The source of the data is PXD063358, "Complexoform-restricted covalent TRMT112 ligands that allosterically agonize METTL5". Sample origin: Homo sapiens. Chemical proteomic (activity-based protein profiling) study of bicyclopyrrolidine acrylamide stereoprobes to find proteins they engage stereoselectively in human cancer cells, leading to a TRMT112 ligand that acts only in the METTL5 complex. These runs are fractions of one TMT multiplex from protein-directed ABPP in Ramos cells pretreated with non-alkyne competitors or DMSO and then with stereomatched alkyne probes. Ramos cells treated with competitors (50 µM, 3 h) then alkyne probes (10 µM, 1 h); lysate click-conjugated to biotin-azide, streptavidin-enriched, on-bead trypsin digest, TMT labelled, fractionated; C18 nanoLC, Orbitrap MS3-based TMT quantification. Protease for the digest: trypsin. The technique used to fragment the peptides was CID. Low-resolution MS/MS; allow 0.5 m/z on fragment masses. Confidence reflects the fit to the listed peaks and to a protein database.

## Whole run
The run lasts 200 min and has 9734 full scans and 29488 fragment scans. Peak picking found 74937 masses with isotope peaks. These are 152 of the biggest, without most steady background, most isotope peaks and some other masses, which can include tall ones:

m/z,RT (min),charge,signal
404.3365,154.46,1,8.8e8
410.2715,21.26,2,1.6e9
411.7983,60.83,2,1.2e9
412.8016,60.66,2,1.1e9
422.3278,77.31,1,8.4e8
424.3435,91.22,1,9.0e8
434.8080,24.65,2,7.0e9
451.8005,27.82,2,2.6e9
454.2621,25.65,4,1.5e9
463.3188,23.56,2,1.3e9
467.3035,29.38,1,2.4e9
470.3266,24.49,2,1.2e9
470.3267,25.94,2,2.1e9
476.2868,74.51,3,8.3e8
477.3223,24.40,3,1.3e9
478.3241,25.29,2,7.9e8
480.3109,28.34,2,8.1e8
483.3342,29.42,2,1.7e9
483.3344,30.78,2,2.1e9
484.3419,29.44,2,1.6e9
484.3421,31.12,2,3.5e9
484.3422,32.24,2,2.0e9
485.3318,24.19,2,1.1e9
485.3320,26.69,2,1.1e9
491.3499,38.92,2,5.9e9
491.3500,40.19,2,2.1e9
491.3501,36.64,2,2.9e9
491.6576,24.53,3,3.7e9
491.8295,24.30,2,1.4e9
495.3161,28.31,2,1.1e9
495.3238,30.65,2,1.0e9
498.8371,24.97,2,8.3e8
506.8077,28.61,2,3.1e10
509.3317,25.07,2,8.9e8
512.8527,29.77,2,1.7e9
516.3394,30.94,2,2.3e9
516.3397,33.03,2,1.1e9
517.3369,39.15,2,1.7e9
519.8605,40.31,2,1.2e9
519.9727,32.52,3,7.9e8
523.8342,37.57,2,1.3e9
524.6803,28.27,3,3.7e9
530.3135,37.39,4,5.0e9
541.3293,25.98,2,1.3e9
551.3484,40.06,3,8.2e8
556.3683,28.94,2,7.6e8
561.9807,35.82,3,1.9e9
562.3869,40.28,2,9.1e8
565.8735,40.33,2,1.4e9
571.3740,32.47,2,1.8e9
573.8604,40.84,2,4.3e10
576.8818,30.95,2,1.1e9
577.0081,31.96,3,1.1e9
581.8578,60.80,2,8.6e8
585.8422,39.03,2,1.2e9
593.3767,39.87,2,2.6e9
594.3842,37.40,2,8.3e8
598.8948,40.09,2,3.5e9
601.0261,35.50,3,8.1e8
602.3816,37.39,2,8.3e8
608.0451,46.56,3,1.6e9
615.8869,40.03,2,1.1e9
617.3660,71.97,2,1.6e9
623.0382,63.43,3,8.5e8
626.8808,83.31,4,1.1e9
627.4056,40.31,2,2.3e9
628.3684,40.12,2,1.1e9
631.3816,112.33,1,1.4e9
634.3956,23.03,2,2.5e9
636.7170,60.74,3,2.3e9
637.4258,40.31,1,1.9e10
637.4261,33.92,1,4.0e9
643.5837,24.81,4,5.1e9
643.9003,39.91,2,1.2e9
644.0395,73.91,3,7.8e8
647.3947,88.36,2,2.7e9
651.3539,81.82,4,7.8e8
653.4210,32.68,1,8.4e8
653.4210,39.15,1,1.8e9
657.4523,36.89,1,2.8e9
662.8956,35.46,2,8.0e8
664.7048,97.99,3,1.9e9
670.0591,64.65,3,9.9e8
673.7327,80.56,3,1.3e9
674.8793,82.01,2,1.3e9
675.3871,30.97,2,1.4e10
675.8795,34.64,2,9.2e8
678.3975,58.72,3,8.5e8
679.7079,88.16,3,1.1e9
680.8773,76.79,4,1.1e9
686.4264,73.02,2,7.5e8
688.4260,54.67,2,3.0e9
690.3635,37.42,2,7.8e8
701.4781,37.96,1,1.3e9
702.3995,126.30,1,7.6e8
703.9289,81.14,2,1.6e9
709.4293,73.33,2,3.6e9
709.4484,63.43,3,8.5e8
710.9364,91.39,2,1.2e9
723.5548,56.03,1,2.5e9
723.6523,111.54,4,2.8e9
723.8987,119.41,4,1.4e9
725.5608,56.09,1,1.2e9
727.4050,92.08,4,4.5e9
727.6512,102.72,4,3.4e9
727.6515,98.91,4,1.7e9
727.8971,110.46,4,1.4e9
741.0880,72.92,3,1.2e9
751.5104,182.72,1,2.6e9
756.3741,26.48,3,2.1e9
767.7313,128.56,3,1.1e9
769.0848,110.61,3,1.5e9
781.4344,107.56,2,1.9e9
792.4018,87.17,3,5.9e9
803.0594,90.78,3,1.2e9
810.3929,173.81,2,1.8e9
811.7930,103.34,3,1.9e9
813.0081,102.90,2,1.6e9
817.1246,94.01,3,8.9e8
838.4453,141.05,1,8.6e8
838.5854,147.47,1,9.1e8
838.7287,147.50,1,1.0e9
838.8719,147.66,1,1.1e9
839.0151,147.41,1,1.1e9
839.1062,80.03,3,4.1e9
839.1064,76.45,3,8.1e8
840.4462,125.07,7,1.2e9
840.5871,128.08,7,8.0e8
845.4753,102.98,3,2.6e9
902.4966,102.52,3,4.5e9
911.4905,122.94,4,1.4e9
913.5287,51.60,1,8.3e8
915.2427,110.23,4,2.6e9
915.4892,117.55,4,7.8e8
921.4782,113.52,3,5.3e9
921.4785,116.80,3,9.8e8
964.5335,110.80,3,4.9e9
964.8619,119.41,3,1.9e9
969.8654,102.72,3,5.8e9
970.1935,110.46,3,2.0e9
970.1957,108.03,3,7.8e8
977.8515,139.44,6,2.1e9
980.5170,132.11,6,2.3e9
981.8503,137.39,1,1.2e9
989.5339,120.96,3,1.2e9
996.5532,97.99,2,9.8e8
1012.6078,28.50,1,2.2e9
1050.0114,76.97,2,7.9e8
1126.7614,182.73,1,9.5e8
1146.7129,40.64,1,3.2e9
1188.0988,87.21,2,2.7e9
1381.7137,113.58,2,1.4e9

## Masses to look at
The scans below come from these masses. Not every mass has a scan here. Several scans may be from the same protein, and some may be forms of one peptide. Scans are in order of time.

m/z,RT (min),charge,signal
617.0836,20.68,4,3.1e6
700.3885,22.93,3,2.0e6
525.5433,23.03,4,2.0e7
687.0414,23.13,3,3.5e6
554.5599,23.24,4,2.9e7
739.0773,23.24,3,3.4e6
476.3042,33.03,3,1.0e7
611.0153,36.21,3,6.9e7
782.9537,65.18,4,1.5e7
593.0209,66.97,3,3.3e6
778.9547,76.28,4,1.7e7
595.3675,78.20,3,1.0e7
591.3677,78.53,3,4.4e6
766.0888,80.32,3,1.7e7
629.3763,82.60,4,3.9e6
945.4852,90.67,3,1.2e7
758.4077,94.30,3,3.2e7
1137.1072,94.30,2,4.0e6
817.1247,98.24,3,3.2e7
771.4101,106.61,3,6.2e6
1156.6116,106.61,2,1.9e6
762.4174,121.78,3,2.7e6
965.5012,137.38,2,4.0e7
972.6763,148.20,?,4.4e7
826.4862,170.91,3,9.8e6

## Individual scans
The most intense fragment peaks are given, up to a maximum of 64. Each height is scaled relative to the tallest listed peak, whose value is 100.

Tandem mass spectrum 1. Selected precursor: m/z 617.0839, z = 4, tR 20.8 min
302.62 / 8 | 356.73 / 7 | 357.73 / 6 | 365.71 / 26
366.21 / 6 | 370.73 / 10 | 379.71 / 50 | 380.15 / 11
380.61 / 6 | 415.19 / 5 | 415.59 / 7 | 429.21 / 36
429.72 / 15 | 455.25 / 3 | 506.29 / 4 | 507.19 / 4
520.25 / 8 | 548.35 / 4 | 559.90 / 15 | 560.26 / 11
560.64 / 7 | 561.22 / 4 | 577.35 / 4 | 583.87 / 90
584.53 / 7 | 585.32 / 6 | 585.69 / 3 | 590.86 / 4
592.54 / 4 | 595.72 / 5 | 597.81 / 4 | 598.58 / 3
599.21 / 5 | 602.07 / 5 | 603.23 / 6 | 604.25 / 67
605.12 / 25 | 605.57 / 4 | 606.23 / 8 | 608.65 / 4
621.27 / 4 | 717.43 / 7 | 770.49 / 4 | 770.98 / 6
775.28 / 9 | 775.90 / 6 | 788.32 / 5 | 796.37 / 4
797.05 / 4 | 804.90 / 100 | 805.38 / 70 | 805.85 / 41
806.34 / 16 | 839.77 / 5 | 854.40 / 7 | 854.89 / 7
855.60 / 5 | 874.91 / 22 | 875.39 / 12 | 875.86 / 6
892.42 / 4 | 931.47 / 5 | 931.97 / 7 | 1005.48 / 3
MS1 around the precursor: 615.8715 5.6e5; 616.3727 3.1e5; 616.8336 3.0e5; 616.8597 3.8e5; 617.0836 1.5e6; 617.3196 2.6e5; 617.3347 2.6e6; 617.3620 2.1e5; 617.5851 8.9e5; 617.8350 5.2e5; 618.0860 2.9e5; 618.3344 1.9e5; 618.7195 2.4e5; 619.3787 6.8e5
Plausible peptides:
#1 [TMTpro]-SQTHVPNREPVQALPSSASR, probability 0.90
Assignments: 804.90: y15^2, 583.87: b13^3, 604.25: y6, 379.71: b4^2, 429.21: b5^2, 605.12: y6 13C, 874.91: b13^2, 559.90: b12^3, 775.28: b11^2, 520.25: b2, 717.43: y7, 854.40: y16^2, 788.32: y8

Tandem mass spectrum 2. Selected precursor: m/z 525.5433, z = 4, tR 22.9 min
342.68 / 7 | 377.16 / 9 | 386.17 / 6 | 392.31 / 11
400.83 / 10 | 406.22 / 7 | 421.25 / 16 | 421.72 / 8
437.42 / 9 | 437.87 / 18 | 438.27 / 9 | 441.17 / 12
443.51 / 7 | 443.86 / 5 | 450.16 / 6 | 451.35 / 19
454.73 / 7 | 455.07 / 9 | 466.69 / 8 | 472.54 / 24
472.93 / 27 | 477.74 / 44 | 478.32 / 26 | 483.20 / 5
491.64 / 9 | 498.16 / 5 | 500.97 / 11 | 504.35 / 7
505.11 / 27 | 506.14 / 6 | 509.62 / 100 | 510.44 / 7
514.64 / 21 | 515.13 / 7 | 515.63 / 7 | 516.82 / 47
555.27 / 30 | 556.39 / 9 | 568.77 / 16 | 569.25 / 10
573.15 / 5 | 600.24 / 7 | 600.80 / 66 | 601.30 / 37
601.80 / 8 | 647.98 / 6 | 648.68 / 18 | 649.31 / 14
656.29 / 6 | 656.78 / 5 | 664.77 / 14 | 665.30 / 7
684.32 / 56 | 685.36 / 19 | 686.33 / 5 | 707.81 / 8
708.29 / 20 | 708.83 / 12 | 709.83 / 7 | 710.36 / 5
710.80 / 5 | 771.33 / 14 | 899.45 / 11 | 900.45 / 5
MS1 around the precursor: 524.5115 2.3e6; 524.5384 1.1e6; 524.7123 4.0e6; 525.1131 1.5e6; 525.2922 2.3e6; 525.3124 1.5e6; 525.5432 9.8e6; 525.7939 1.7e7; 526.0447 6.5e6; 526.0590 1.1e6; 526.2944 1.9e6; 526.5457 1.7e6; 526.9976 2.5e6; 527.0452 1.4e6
Plausible peptides:
#1 [TMTpro]-SYESQM[Oxidation]VIRPHK[TMTpro], probability 0.99
Assignments: 600.80: y7^2, 684.32: b3, 477.74: y5^2, 555.27: b2, 472.93: y9^3, 685.36: y3, 451.35: y1, 421.25: y4^2, 664.77: y8^2, 771.33: b4, 708.83: y9^2, 899.45: b5, 392.31: b1, 556.39: b2 13C, 707.81: b9^2, 656.29: a3, 686.33: y3 13C, 900.45: b5 13C

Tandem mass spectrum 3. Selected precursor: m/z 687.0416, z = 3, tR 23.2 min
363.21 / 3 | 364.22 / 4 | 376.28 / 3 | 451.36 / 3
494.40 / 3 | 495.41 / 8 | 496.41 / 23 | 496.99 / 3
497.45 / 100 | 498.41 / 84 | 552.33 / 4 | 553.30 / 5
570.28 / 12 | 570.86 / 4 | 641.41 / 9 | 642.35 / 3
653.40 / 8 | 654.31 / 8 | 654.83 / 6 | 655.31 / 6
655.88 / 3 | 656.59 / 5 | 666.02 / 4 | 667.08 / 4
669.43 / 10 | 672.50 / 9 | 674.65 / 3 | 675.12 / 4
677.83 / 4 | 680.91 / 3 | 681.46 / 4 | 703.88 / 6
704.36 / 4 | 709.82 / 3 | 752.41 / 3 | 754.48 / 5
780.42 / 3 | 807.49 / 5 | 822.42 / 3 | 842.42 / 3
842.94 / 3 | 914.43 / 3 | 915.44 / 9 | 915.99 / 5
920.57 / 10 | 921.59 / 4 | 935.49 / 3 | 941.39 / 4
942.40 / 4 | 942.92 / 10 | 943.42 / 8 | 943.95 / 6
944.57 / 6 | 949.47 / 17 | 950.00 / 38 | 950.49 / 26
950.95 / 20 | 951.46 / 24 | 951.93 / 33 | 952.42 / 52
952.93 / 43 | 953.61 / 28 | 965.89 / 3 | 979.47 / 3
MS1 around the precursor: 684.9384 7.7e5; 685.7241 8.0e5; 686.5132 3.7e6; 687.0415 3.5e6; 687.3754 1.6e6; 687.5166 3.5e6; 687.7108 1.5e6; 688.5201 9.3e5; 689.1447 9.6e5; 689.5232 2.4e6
Plausible peptides:
#1 [TMTpro]-ALSC[Carbamidomethyl]AQQAQRPQLQR, probability 0.90
Assignments: 942.92: b14^2, 641.41: y5, 807.49: b5, 935.49: b6, 376.28: b1, 642.35: y5 13C

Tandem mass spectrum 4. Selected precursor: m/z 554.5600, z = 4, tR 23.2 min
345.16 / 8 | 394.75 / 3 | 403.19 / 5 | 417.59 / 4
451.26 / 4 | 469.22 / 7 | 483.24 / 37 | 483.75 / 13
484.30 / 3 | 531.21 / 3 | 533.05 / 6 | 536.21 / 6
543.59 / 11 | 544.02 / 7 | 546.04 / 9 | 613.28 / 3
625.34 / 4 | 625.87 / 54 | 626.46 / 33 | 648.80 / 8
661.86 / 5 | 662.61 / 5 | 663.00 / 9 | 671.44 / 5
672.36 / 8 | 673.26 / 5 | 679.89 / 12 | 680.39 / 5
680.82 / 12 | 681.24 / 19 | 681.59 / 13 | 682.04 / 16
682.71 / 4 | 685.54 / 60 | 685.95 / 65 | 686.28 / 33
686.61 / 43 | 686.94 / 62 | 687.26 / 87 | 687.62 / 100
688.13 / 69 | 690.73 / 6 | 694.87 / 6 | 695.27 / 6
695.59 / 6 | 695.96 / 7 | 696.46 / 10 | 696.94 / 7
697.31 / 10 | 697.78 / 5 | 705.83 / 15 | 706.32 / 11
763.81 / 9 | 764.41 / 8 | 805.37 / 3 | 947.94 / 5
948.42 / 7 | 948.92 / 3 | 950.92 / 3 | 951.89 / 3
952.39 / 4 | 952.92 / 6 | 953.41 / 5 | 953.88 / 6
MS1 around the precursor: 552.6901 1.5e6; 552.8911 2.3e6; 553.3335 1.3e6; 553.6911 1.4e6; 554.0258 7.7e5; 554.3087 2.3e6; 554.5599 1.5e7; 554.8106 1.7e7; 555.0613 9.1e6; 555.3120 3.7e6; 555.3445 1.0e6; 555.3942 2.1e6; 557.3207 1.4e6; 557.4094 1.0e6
Plausible peptides:
#1 [TMTpro]-GGNRFEPYANPTK[TMTpro]R, probability 0.99
Assignments: 625.87: y8^2, 483.24: b6^2, 681.24: b13^3 or y9-H2O^2, 705.83: b10^2, 763.81: y10^2, 672.36: b4-NH3, 345.16: b4^2, 648.80: b9^2, 671.44: b4-H2O, 673.26: b4-NH3 13C

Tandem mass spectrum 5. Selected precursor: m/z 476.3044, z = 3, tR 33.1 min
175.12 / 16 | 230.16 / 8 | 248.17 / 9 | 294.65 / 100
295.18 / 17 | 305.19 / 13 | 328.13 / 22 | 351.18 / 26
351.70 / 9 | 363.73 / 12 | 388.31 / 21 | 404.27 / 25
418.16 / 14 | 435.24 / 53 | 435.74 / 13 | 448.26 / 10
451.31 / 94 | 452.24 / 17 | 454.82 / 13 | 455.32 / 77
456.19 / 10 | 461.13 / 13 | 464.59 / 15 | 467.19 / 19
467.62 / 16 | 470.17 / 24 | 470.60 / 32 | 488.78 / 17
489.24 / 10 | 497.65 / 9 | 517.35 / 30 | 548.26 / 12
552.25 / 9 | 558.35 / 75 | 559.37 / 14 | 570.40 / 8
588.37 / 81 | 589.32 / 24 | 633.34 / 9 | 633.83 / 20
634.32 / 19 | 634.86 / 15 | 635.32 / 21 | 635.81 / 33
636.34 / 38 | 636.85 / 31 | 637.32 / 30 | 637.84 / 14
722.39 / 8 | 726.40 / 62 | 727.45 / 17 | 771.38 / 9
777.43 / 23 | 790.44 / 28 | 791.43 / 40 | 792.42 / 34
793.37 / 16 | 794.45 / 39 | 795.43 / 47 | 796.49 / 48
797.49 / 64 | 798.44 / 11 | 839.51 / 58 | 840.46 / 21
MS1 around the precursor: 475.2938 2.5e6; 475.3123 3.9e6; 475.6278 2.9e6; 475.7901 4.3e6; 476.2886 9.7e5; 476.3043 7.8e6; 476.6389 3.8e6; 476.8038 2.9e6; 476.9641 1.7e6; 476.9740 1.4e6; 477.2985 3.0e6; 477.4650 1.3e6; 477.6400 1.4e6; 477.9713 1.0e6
Plausible peptides:
#1 [TMTpro]-GPVPAIHK[TMTpro], probability 0.98
Assignments: 294.65: y2^2, 451.31: y1, 588.37: y2, 558.35: b3, 726.40: b5, 839.51: b6, 435.24: y5^2, 470.60: parent-H2O^3, 351.18: y3^2, 589.32: y2 13C, 328.13: b4^2, 840.46: b6 13C, 452.24: y1 13C, 727.45: b5 13C, 488.78: b7^2, 559.37: b3 13C, 363.73: b5^2, 570.40: y2-H2O

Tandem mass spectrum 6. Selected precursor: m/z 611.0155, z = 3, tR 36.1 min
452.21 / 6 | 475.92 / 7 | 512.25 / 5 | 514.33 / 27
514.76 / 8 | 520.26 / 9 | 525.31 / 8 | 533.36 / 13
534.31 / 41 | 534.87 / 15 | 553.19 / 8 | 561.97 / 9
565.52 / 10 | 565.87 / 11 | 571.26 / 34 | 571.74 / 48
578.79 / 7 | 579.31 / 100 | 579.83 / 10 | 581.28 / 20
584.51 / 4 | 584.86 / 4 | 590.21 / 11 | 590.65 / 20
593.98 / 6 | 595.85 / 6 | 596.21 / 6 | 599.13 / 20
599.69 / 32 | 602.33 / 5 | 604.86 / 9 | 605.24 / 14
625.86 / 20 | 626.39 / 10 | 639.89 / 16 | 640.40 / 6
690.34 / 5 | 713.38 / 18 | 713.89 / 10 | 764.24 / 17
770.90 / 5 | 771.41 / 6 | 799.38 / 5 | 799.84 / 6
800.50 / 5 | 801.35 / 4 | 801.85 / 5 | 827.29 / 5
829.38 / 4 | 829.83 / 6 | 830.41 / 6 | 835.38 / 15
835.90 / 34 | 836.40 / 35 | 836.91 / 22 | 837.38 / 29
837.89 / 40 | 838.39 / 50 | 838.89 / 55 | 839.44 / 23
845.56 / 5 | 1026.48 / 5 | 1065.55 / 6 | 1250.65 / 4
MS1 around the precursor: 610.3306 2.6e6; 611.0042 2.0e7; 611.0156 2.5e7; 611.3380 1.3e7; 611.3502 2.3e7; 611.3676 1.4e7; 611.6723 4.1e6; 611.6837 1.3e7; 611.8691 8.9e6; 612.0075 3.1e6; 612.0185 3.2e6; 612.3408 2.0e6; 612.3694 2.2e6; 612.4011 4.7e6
Plausible peptides:
#1 [TMTpro]-FEPYANPTK[TMTpro]R, probability 0.90
Assignments: 581.28: b2, 625.86: y8^2, 605.24: parent-H2O^3, 452.21: b1, 1026.48: b6, 1250.65: y8

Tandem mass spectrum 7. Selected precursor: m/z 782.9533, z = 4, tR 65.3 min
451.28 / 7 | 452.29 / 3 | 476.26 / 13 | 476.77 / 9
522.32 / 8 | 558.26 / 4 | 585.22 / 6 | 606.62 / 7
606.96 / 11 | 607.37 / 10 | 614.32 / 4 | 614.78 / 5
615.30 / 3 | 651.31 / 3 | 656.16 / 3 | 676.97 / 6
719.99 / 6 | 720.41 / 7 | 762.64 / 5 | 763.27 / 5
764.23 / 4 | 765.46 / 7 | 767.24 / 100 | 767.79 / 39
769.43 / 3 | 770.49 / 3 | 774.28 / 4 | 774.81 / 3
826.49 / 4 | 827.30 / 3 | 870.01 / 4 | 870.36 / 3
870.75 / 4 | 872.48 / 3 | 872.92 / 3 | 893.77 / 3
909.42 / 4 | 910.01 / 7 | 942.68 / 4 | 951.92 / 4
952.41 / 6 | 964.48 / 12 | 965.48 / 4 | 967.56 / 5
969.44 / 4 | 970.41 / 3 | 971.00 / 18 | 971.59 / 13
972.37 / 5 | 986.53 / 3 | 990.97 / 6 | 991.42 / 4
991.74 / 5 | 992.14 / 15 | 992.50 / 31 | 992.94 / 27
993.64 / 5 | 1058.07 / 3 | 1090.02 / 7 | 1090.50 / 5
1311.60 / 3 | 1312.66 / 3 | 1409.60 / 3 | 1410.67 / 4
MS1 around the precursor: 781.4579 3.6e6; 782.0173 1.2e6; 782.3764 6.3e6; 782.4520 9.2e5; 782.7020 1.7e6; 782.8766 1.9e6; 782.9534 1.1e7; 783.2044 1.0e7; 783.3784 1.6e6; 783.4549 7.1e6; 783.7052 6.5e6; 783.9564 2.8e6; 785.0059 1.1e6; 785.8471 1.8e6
Plausible peptides:
#1 [TMTpro]-VK[TMTpro]DYISAK[TMTpro]PLEM[Oxidation]SSEAK[TMTpro], probability 0.99
Assignments: 476.26: b3^2, 606.96: b8^3, 522.32: y2, 720.41: y4-H2O, 451.28: y1, 651.31: y3, 872.48: y10^2, 1311.60: y9

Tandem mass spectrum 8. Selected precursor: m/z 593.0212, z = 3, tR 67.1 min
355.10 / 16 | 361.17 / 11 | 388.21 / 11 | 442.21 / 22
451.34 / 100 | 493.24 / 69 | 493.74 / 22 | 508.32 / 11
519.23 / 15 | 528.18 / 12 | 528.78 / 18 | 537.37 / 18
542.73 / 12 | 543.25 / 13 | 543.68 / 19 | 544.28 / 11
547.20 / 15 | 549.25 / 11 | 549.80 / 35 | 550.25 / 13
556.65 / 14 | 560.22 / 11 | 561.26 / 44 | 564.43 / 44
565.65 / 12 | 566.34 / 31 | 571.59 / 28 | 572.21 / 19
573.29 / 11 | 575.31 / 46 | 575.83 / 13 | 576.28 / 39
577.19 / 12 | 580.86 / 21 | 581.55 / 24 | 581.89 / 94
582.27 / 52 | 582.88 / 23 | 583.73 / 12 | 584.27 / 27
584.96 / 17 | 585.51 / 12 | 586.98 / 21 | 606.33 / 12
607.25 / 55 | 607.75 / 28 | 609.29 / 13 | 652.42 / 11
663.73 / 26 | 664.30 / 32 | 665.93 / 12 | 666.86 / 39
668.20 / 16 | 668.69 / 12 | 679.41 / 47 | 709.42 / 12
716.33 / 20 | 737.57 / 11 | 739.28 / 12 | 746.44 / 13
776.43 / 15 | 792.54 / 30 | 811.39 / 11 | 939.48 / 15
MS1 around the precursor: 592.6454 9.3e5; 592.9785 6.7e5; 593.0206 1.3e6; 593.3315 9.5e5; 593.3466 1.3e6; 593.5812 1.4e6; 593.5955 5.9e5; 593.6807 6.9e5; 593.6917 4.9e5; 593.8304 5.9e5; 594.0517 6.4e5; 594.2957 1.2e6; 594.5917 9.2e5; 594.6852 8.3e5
Plausible peptides:
#1 [TMTpro]-HPLSVM[Oxidation]LDLK[TMTpro], probability 0.99
Assignments: 451.34: y1, 493.24: b6^2, 607.25: b8^2, 679.41: y3, 564.43: y2, 549.80: b7^2, 664.30: b9^2, 792.54: y4, 442.21: b1, 939.48: y5, 668.69: y9^2, 652.42: b3

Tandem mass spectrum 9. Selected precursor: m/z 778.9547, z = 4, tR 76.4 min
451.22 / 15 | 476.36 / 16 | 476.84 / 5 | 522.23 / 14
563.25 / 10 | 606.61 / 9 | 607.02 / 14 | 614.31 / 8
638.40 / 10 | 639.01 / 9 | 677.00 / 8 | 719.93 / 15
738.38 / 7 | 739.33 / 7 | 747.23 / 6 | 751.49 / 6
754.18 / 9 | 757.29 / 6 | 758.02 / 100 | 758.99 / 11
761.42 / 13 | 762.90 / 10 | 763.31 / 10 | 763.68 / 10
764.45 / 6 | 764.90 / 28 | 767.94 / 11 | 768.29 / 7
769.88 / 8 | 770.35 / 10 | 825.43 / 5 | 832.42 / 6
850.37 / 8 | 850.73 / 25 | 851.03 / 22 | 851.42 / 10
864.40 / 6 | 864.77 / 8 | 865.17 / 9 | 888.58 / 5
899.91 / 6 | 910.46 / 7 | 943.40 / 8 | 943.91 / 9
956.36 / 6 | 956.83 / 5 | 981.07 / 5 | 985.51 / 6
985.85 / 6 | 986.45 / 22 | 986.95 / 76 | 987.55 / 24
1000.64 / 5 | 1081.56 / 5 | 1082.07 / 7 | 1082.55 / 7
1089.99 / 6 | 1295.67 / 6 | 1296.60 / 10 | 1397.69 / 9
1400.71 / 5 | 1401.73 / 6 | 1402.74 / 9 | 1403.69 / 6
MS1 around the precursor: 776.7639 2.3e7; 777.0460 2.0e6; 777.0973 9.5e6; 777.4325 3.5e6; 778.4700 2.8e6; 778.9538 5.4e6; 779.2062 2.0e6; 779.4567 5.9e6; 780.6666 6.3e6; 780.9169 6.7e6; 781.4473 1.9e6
Against scan 7, this peptide measures about 15.99 Da lighter. Recurring here: that scan's b3^2, b8^3, y1 and y2. Shifted by that mass: that scan's y9 to 1295.67.
Plausible peptides:
#1 [TMTpro]-VK[TMTpro]DYISAK[TMTpro]PLEMSSEAK[TMTpro], probability 0.99
Assignments: 476.36: b3^2, 451.22: y1, 719.93: b11^3, 522.23: y2, 607.02: b8^3, 1296.60: b15^2 or b6-H2O, 943.91: y12^2, 614.31: b5^2, 864.77: y10^2 or b15^3, 738.38: y4, 1295.67: y9, 956.36: y6, 825.43: y5, 1081.56: y14^2

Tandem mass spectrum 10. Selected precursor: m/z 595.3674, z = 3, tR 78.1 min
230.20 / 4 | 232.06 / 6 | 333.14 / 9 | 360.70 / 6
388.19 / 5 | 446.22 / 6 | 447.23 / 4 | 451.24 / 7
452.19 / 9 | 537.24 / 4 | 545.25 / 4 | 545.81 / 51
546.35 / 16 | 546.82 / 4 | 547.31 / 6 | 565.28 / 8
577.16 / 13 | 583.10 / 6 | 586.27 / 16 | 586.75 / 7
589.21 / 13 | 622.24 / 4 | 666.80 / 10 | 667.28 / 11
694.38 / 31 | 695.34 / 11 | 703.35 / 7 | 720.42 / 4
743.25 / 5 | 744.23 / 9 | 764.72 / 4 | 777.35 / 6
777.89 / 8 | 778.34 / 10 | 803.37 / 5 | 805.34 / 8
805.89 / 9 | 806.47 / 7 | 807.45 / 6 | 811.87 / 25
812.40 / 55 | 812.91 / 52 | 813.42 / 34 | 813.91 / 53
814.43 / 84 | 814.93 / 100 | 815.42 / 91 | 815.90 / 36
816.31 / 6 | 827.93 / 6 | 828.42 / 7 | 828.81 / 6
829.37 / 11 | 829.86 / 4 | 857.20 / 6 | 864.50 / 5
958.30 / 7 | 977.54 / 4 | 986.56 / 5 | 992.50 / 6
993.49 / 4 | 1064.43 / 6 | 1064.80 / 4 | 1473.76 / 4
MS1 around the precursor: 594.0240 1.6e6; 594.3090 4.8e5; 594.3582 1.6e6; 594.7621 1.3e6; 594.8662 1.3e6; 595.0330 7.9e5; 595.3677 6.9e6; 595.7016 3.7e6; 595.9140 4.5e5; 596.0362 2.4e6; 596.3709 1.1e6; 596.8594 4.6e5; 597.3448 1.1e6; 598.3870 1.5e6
Plausible peptides:
#1 [TMTpro]-FIELGAEIK[TMTpro]R, probability 0.90
Assignments: 545.81: y7^2, 694.38: b3, 589.21: b8^2 or y2-H2O, 667.28: y9^2, 695.34: b3 13C, 805.89: b9^2, 452.19: b1, 565.28: b2, 1064.43: b7, 864.50: b5, 720.42: y3, 977.54: y6

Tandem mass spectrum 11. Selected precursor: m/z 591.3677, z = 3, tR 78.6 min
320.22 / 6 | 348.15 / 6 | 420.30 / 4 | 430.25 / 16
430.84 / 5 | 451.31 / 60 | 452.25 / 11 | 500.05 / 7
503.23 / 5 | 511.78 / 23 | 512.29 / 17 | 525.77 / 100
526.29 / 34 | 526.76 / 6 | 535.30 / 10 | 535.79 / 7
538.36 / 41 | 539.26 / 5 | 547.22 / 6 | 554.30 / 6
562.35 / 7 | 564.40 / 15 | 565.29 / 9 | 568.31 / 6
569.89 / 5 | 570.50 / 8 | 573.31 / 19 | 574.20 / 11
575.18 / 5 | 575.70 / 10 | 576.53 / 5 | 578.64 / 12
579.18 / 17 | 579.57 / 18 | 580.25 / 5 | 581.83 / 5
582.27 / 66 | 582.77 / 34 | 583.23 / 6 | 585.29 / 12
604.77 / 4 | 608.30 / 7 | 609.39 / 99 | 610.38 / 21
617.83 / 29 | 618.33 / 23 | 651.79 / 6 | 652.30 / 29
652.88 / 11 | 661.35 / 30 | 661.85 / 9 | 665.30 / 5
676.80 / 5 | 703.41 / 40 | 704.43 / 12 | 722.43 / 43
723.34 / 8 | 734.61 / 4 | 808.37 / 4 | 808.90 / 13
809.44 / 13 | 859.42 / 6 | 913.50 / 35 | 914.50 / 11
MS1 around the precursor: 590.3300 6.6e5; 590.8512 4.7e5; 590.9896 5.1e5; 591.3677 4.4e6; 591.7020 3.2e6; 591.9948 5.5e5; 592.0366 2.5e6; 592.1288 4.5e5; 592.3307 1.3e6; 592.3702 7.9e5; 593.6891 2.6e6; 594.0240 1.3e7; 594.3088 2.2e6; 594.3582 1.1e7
Plausible peptides:
#1 [TMTpro]-DGLLPLHIASK[TMTpro], probability 0.99
Assignments: 525.77: b7^2, 609.39: y3, 582.27: b8^2, 451.31: y1, 722.43: y4, 538.36: y2, 703.41: b4, 913.50: b6, 661.35: b10^2, 617.83: b9^2, 610.38: y3 13C, 573.31: b8-H2O^2 or b3-NH3, 430.25: y5^2, 914.50: b6 13C, 452.25: y1 13C, 535.30: y7^2, 723.34: y4 13C, 562.35: a3, 859.42: y5, 539.26: y2 13C, 420.30: b1

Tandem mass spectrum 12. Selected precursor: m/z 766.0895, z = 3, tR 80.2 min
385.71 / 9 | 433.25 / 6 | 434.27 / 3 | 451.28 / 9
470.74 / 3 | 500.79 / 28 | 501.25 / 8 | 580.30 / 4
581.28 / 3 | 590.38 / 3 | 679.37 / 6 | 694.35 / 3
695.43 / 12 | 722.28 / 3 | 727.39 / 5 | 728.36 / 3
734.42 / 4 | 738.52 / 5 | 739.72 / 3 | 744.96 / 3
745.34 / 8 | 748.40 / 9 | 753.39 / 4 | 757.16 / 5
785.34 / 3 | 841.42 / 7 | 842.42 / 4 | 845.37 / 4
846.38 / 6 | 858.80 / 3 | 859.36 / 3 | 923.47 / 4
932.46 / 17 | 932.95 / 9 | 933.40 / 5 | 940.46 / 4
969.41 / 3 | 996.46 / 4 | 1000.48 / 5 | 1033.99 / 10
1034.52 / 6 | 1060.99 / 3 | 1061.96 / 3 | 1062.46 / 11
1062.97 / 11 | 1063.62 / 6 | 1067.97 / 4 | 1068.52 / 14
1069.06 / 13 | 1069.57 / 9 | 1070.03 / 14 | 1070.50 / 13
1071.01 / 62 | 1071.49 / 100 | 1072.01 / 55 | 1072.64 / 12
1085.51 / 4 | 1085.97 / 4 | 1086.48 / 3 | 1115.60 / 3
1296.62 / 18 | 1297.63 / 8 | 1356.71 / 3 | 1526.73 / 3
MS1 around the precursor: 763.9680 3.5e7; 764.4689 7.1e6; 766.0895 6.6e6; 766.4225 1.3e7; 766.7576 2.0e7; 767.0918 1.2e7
Plausible peptides:
#1 [TMTpro]-QFFNVQLDTEYRK[TMTpro], probability 0.99
Assignments: 500.79: y5^2, 1296.62: b8, 932.46: y12^2, 1068.52: b6, 451.28: y1, 385.71: y3^2, 1297.63: b8 13C, 841.42: b4, 727.39: b3, 1000.48: y5, 842.42: b4 13C, 753.39: y3-NH3, 845.37: b11^2, 580.30: b2, 940.46: b5, 1115.60: y6, 1526.73: b10, 785.34: y10^2, 1356.71: y8, 590.38: y2-NH3

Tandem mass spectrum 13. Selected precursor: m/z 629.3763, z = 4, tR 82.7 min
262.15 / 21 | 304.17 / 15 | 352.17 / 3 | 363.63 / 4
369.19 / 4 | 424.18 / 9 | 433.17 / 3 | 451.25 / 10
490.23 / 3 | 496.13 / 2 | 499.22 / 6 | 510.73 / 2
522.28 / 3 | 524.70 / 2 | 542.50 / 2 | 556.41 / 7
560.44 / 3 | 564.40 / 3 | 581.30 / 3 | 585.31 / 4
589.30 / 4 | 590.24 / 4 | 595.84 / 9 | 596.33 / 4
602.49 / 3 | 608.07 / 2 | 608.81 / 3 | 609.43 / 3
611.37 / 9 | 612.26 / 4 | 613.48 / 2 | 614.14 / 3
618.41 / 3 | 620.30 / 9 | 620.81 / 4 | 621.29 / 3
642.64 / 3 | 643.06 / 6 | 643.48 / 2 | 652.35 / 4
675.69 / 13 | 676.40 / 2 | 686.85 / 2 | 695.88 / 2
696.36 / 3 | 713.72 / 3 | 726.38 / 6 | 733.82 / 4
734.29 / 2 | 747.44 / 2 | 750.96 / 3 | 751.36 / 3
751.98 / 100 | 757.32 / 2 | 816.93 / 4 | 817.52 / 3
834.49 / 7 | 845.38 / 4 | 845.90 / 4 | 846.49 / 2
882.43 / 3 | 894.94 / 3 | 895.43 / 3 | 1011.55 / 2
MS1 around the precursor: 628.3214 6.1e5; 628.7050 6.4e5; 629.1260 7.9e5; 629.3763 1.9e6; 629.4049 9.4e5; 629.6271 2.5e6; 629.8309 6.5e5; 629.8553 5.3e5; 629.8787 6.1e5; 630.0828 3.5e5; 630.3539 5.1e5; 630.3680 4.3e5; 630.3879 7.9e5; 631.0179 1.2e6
Plausible peptides:
#1 [TMTpro]-K[TMTpro]PVSVAISLEGVHVIDSR, probability 0.99
Assignments: 751.98: b16^3, 262.15: y2, 675.69: b14^3, 595.84: b6^2, 834.49: b2, 726.38: y6, 589.30: y5, 490.23: y4, 882.43: y8, 1011.55: y9

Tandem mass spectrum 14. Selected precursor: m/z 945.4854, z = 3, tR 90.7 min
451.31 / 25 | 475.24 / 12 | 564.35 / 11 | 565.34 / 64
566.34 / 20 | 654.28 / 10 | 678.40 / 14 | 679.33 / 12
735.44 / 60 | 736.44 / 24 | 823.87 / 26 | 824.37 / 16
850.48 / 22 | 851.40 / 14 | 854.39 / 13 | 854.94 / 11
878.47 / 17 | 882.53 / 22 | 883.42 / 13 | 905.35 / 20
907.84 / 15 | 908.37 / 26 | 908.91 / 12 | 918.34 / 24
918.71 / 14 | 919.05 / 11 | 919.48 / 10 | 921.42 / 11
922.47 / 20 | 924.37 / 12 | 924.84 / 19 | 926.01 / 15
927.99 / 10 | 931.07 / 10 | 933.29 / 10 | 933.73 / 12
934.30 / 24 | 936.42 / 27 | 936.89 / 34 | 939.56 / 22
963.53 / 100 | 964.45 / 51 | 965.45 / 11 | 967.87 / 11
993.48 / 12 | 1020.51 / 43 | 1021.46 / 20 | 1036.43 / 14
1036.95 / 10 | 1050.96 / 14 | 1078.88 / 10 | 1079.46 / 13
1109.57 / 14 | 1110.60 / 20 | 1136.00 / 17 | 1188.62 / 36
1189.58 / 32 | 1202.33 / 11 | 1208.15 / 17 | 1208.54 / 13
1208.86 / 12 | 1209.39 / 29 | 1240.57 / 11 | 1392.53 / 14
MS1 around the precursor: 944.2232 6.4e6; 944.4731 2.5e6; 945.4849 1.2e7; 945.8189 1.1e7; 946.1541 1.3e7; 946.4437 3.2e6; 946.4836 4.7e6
Plausible peptides:
#1 [TMTpro]-GIGM[Oxidation]GNIGPAGM[Dioxidation]GMEGIGFGINK[TMTpro], probability 0.55
#2 [TMTpro]-GIGM[Oxidation]GNIGPAGMGM[Dioxidation]EGIGFGINK[TMTpro], probability 0.30
Same sequence; the site is what is uncertain.
Assignments, assuming the first: 963.53: b7, 565.34: y2, 735.44: y4, 964.45: b7 13C, 1020.51: b8, 1188.62: b10, 936.89: y16^2, 1189.58: b10 13C, 823.87: y13^2, 451.31: y1, 850.48: b6, 882.53: y5, 939.56: y6, 566.34: y2 13C, 1021.46: b8 13C, 1136.00: b21^2, 1109.57: y8, 851.40: b6 13C, 1050.96: b19^2, 678.40: y3, 854.39: b15-H2O^2, 1079.46: b20^2, 883.42: y5 13C, 475.24: b2, 993.48: y17^2

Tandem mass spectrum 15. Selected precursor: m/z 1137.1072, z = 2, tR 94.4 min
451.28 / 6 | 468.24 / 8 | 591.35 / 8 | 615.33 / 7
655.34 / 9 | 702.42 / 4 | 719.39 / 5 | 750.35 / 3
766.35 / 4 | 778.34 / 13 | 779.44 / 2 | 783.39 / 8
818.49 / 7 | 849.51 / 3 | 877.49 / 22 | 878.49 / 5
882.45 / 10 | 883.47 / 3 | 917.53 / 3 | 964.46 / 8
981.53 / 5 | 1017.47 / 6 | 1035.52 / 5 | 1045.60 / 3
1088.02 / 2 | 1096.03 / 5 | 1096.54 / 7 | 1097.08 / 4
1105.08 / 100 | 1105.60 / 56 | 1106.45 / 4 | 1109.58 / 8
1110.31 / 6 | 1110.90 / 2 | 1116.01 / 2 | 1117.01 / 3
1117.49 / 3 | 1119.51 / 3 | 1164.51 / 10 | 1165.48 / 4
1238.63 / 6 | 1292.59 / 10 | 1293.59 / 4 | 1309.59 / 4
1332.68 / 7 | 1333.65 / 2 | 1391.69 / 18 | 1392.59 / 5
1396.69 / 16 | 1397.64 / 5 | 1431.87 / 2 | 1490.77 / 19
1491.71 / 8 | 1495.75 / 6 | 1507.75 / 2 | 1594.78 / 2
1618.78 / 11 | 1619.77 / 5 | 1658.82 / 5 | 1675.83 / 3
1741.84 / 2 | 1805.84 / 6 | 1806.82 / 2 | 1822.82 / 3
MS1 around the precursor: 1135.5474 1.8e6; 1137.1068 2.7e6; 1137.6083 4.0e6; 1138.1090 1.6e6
Plausible peptides:
#1 [TMTpro]-YFYVSAEQVVQGM[Oxidation]K[TMTpro], probability 0.99
Assignments: 877.49: b4, 1490.77: b10, 1391.69: b9, 1396.69: y10, 778.34: b3, 1618.78: b11, 1164.51: b7, 1292.59: b8, 882.45: y5, 655.34: y3, 468.24: b1, 1491.71: b10 13C, 1109.58: y7, 783.39: y4, 615.33: b2, 1495.75: y11, 451.28: y1, 1238.63: y8, 1017.47: b6-H2O, 1392.59: b9 13C, 981.53: y6, 1619.77: b11 13C, 878.49: b4 13C, 1035.52: b6, 1397.64: y10 13C, 1309.59: y9, 766.35: y4-NH3, 1293.59: b8 13C, 1165.48: b7 13C, 750.35: a3, 1822.82: b13, 883.47: y5 13C, 1675.83: b12, 849.51: a4, 779.44: b3 13C

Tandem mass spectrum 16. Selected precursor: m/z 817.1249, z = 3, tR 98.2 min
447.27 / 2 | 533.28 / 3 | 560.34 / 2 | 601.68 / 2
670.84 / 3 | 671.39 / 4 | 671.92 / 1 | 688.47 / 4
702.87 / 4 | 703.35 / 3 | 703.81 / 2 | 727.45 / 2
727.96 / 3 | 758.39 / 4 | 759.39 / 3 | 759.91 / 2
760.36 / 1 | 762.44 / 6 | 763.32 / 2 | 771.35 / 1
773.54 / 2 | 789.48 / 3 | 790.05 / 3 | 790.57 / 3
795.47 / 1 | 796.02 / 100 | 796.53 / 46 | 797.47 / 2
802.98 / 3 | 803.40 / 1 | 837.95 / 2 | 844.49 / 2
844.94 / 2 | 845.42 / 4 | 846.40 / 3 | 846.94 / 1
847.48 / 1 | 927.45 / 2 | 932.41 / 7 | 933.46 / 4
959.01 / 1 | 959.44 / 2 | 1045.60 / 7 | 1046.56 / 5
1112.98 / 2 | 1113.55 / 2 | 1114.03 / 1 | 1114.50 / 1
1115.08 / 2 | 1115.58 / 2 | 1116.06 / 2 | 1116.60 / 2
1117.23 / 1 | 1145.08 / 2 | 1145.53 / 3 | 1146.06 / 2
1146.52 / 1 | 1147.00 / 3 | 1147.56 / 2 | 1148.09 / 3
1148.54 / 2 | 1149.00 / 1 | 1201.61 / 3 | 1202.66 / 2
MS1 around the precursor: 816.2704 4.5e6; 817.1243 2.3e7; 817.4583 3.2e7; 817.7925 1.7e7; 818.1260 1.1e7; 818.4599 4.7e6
Plausible peptides: unidentified

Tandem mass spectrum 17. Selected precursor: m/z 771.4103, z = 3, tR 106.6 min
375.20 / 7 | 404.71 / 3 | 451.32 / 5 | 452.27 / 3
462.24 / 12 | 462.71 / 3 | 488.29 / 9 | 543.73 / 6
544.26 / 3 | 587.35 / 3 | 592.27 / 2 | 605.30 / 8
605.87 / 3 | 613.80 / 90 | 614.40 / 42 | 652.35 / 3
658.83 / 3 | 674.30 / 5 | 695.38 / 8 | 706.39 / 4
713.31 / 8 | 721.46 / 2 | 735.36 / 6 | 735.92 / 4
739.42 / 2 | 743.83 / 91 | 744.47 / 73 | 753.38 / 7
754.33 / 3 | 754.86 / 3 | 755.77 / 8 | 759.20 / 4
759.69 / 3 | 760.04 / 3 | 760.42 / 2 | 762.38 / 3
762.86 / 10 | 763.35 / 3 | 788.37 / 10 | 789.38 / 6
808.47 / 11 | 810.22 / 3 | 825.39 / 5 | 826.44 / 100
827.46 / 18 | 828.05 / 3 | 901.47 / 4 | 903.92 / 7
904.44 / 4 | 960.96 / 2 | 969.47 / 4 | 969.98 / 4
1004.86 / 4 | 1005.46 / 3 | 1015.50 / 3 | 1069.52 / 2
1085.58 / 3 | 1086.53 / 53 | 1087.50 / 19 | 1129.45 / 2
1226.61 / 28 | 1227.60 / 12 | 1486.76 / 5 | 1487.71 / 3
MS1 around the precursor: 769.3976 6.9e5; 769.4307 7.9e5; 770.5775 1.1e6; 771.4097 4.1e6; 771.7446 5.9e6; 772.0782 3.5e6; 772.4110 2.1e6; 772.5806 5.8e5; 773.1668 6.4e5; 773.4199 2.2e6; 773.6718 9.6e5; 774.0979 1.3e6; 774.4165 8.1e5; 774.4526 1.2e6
Plausible peptides:
#1 [TMTpro]-FSSSLPYPNNLNSVLAER, probability 0.99
Assignments: 826.44: b5, 743.83: y13^2, 613.80: y11^2, 1086.53: b7, 1226.61: y11, 1087.50: b7 13C, 827.46: b5 13C, 1227.60: y11 13C, 462.24: b6^2, 808.47: b5-H2O, 762.86: b11^2, 788.37: y7, 488.29: y4, 695.38: b4-H2O or y12^2, 713.31: b4, 903.92: b14-H2O^2, 375.20: y3, 789.38: y7 13C, 1486.76: y13, 451.32: y8^2, 674.30: y6, 706.39: b10^2, 901.47: y8, 969.47: b15^2, 587.35: y5, 1015.50: y9, 1487.71: y13 13C

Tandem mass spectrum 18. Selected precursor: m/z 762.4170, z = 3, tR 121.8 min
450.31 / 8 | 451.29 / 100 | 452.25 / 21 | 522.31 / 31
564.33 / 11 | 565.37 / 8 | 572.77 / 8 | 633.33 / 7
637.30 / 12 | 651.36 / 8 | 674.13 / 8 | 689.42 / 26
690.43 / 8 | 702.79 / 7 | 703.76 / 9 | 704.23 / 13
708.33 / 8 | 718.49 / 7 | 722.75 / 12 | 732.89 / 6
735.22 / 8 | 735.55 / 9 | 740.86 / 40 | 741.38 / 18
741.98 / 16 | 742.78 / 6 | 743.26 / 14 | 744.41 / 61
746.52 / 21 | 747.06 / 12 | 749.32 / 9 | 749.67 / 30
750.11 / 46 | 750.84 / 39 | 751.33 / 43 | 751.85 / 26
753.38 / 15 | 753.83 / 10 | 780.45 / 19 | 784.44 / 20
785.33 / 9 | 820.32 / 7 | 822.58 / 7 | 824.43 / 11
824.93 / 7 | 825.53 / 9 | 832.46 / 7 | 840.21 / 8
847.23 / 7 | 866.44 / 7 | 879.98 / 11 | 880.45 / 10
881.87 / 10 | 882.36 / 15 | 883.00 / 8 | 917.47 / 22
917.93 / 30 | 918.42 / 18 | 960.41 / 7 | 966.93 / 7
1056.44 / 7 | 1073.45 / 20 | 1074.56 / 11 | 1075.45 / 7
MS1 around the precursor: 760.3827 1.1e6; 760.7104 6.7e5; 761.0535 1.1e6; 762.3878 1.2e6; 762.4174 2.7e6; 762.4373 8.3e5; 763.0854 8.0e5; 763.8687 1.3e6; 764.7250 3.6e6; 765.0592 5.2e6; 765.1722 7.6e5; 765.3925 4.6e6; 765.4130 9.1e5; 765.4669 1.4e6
Plausible peptides:
#1 [TMTpro]-AWALNLNGFDVEEAK[TMTpro], probability 0.99
Assignments: 451.29: y1, 744.41: b11-H2O^2, 522.31: y2, 917.93: b14^2, 746.52: b4, 452.25: y1 13C, 780.45: y4, 882.36: b13^2, 753.38: b11^2, 651.36: y3, 572.77: b8^2, 718.49: a4, 832.46: a5

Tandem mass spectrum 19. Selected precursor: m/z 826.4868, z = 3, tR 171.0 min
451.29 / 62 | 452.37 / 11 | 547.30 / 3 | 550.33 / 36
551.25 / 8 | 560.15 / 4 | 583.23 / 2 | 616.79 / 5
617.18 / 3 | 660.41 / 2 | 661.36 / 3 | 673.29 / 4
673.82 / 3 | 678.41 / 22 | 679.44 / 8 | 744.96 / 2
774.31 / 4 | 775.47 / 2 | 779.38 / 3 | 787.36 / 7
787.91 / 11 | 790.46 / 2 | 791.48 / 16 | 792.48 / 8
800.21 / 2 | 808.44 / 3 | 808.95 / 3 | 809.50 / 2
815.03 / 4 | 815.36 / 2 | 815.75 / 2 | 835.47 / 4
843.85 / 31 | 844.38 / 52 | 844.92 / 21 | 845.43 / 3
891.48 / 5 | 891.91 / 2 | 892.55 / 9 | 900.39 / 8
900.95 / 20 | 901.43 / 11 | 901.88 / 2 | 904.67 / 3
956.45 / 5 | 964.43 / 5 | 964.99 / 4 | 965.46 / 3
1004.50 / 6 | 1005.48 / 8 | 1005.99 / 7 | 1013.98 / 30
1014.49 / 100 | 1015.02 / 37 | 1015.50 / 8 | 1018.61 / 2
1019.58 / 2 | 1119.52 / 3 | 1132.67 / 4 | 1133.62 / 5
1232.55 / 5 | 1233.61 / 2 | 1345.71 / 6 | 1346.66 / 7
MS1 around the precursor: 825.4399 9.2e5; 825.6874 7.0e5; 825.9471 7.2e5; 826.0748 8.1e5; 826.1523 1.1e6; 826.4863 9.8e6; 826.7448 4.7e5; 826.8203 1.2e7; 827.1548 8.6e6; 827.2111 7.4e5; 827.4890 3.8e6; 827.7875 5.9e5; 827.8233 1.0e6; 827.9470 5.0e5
Plausible peptides:
#1 [TMTpro]-EISGEAIDLINNLLQVK[TMTpro], probability 0.99
Assignments: 1014.49: b16^2, 451.29: y1, 844.38: b13^2, 550.33: y2, 678.41: y3, 900.95: b14^2, 791.48: y4, 787.91: b12^2, 452.37: y1 13C, 551.25: y2 13C, 679.44: y3 13C, 1005.48: b16-H2O^2 or b16-NH3^2, 792.48: y4 13C, 1345.71: b10, 1004.50: b7, 616.79: b9^2, 891.48: b6, 1232.55: b9, 1132.67: y7, 904.67: y5, 1119.52: b8, 661.36: y3-NH3, 547.30: b2, 1018.61: y6, 1233.61: b9 13C, 660.41: y3-H2O

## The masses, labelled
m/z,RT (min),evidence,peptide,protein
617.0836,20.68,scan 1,[TMTpro]-SQTHVPNREPVQALPSSASR,ELL3
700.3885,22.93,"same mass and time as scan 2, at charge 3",[TMTpro]-SYESQM[Oxidation]VIRPHK[TMTpro],STARD7
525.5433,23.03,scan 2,[TMTpro]-SYESQM[Oxidation]VIRPHK[TMTpro],STARD7
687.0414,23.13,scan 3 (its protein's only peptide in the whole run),[TMTpro]-ALSC[Carbamidomethyl]AQQAQRPQLQR,TONSL (rests on one peptide)
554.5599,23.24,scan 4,[TMTpro]-GGNRFEPYANPTK[TMTpro]R,HNRNPM
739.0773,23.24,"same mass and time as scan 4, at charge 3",[TMTpro]-GGNRFEPYANPTK[TMTpro]R,HNRNPM
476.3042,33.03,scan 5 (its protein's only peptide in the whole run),[TMTpro]-GPVPAIHK[TMTpro],HROB (rests on one peptide)
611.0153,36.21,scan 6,[TMTpro]-FEPYANPTK[TMTpro]R,HNRNPM
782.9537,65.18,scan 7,[TMTpro]-VK[TMTpro]DYISAK[TMTpro]PLEM[Oxidation]SSEAK[TMTpro],STARD7
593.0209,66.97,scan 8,[TMTpro]-HPLSVM[Oxidation]LDLK[TMTpro],THOC5
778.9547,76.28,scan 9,[TMTpro]-VK[TMTpro]DYISAK[TMTpro]PLEMSSEAK[TMTpro],STARD7
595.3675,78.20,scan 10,[TMTpro]-FIELGAEIK[TMTpro]R,ELL3
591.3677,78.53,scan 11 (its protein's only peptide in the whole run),[TMTpro]-DGLLPLHIASK[TMTpro],ASB2 (rests on one peptide)
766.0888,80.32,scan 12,[TMTpro]-QFFNVQLDTEYRK[TMTpro],STARD7
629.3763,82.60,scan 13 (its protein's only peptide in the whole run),[TMTpro]-K[TMTpro]PVSVAISLEGVHVIDSR,FRMD8 (rests on one peptide)
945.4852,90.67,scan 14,[TMTpro]-GIGM[Oxidation]GNIGPAGM[Dioxidation]GMEGIGFGINK[TMTpro] (site uncertain),HNRNPM
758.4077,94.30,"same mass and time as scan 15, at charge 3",[TMTpro]-YFYVSAEQVVQGM[Oxidation]K[TMTpro],TXNDC12
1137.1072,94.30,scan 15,[TMTpro]-YFYVSAEQVVQGM[Oxidation]K[TMTpro],TXNDC12
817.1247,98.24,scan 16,unknown,-
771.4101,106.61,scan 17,[TMTpro]-FSSSLPYPNNLNSVLAER,IKBKB
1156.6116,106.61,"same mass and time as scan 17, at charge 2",[TMTpro]-FSSSLPYPNNLNSVLAER,IKBKB
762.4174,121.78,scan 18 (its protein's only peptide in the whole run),[TMTpro]-AWALNLNGFDVEEAK[TMTpro],CDC20 (rests on one peptide)
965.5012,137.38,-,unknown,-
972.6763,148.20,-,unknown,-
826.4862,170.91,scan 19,[TMTpro]-EISGEAIDLINNLLQVK[TMTpro],PRKD3

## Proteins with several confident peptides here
- Scans 1 and 10: 2 peptides of RNA polymerase II elongation factor ELL3 (ELL3, Q9HB65). These scans cover residues 191-210 and 328-337 of its 397 residues.
- Scans 2, 7, 9 and 12: 3 peptides of StAR-related lipid transfer protein 7, mitochondrial (STARD7, Q9NQZ5). These scans cover residues 178-190, 266-277 and 332-348 of its 370 residues.
- Scans 4, 6 and 14: 3 peptides of Heterogeneous nuclear ribonucleoprotein M (HNRNPM, P52272). These scans cover residues 57-70 and 323-345 of its 730 residues.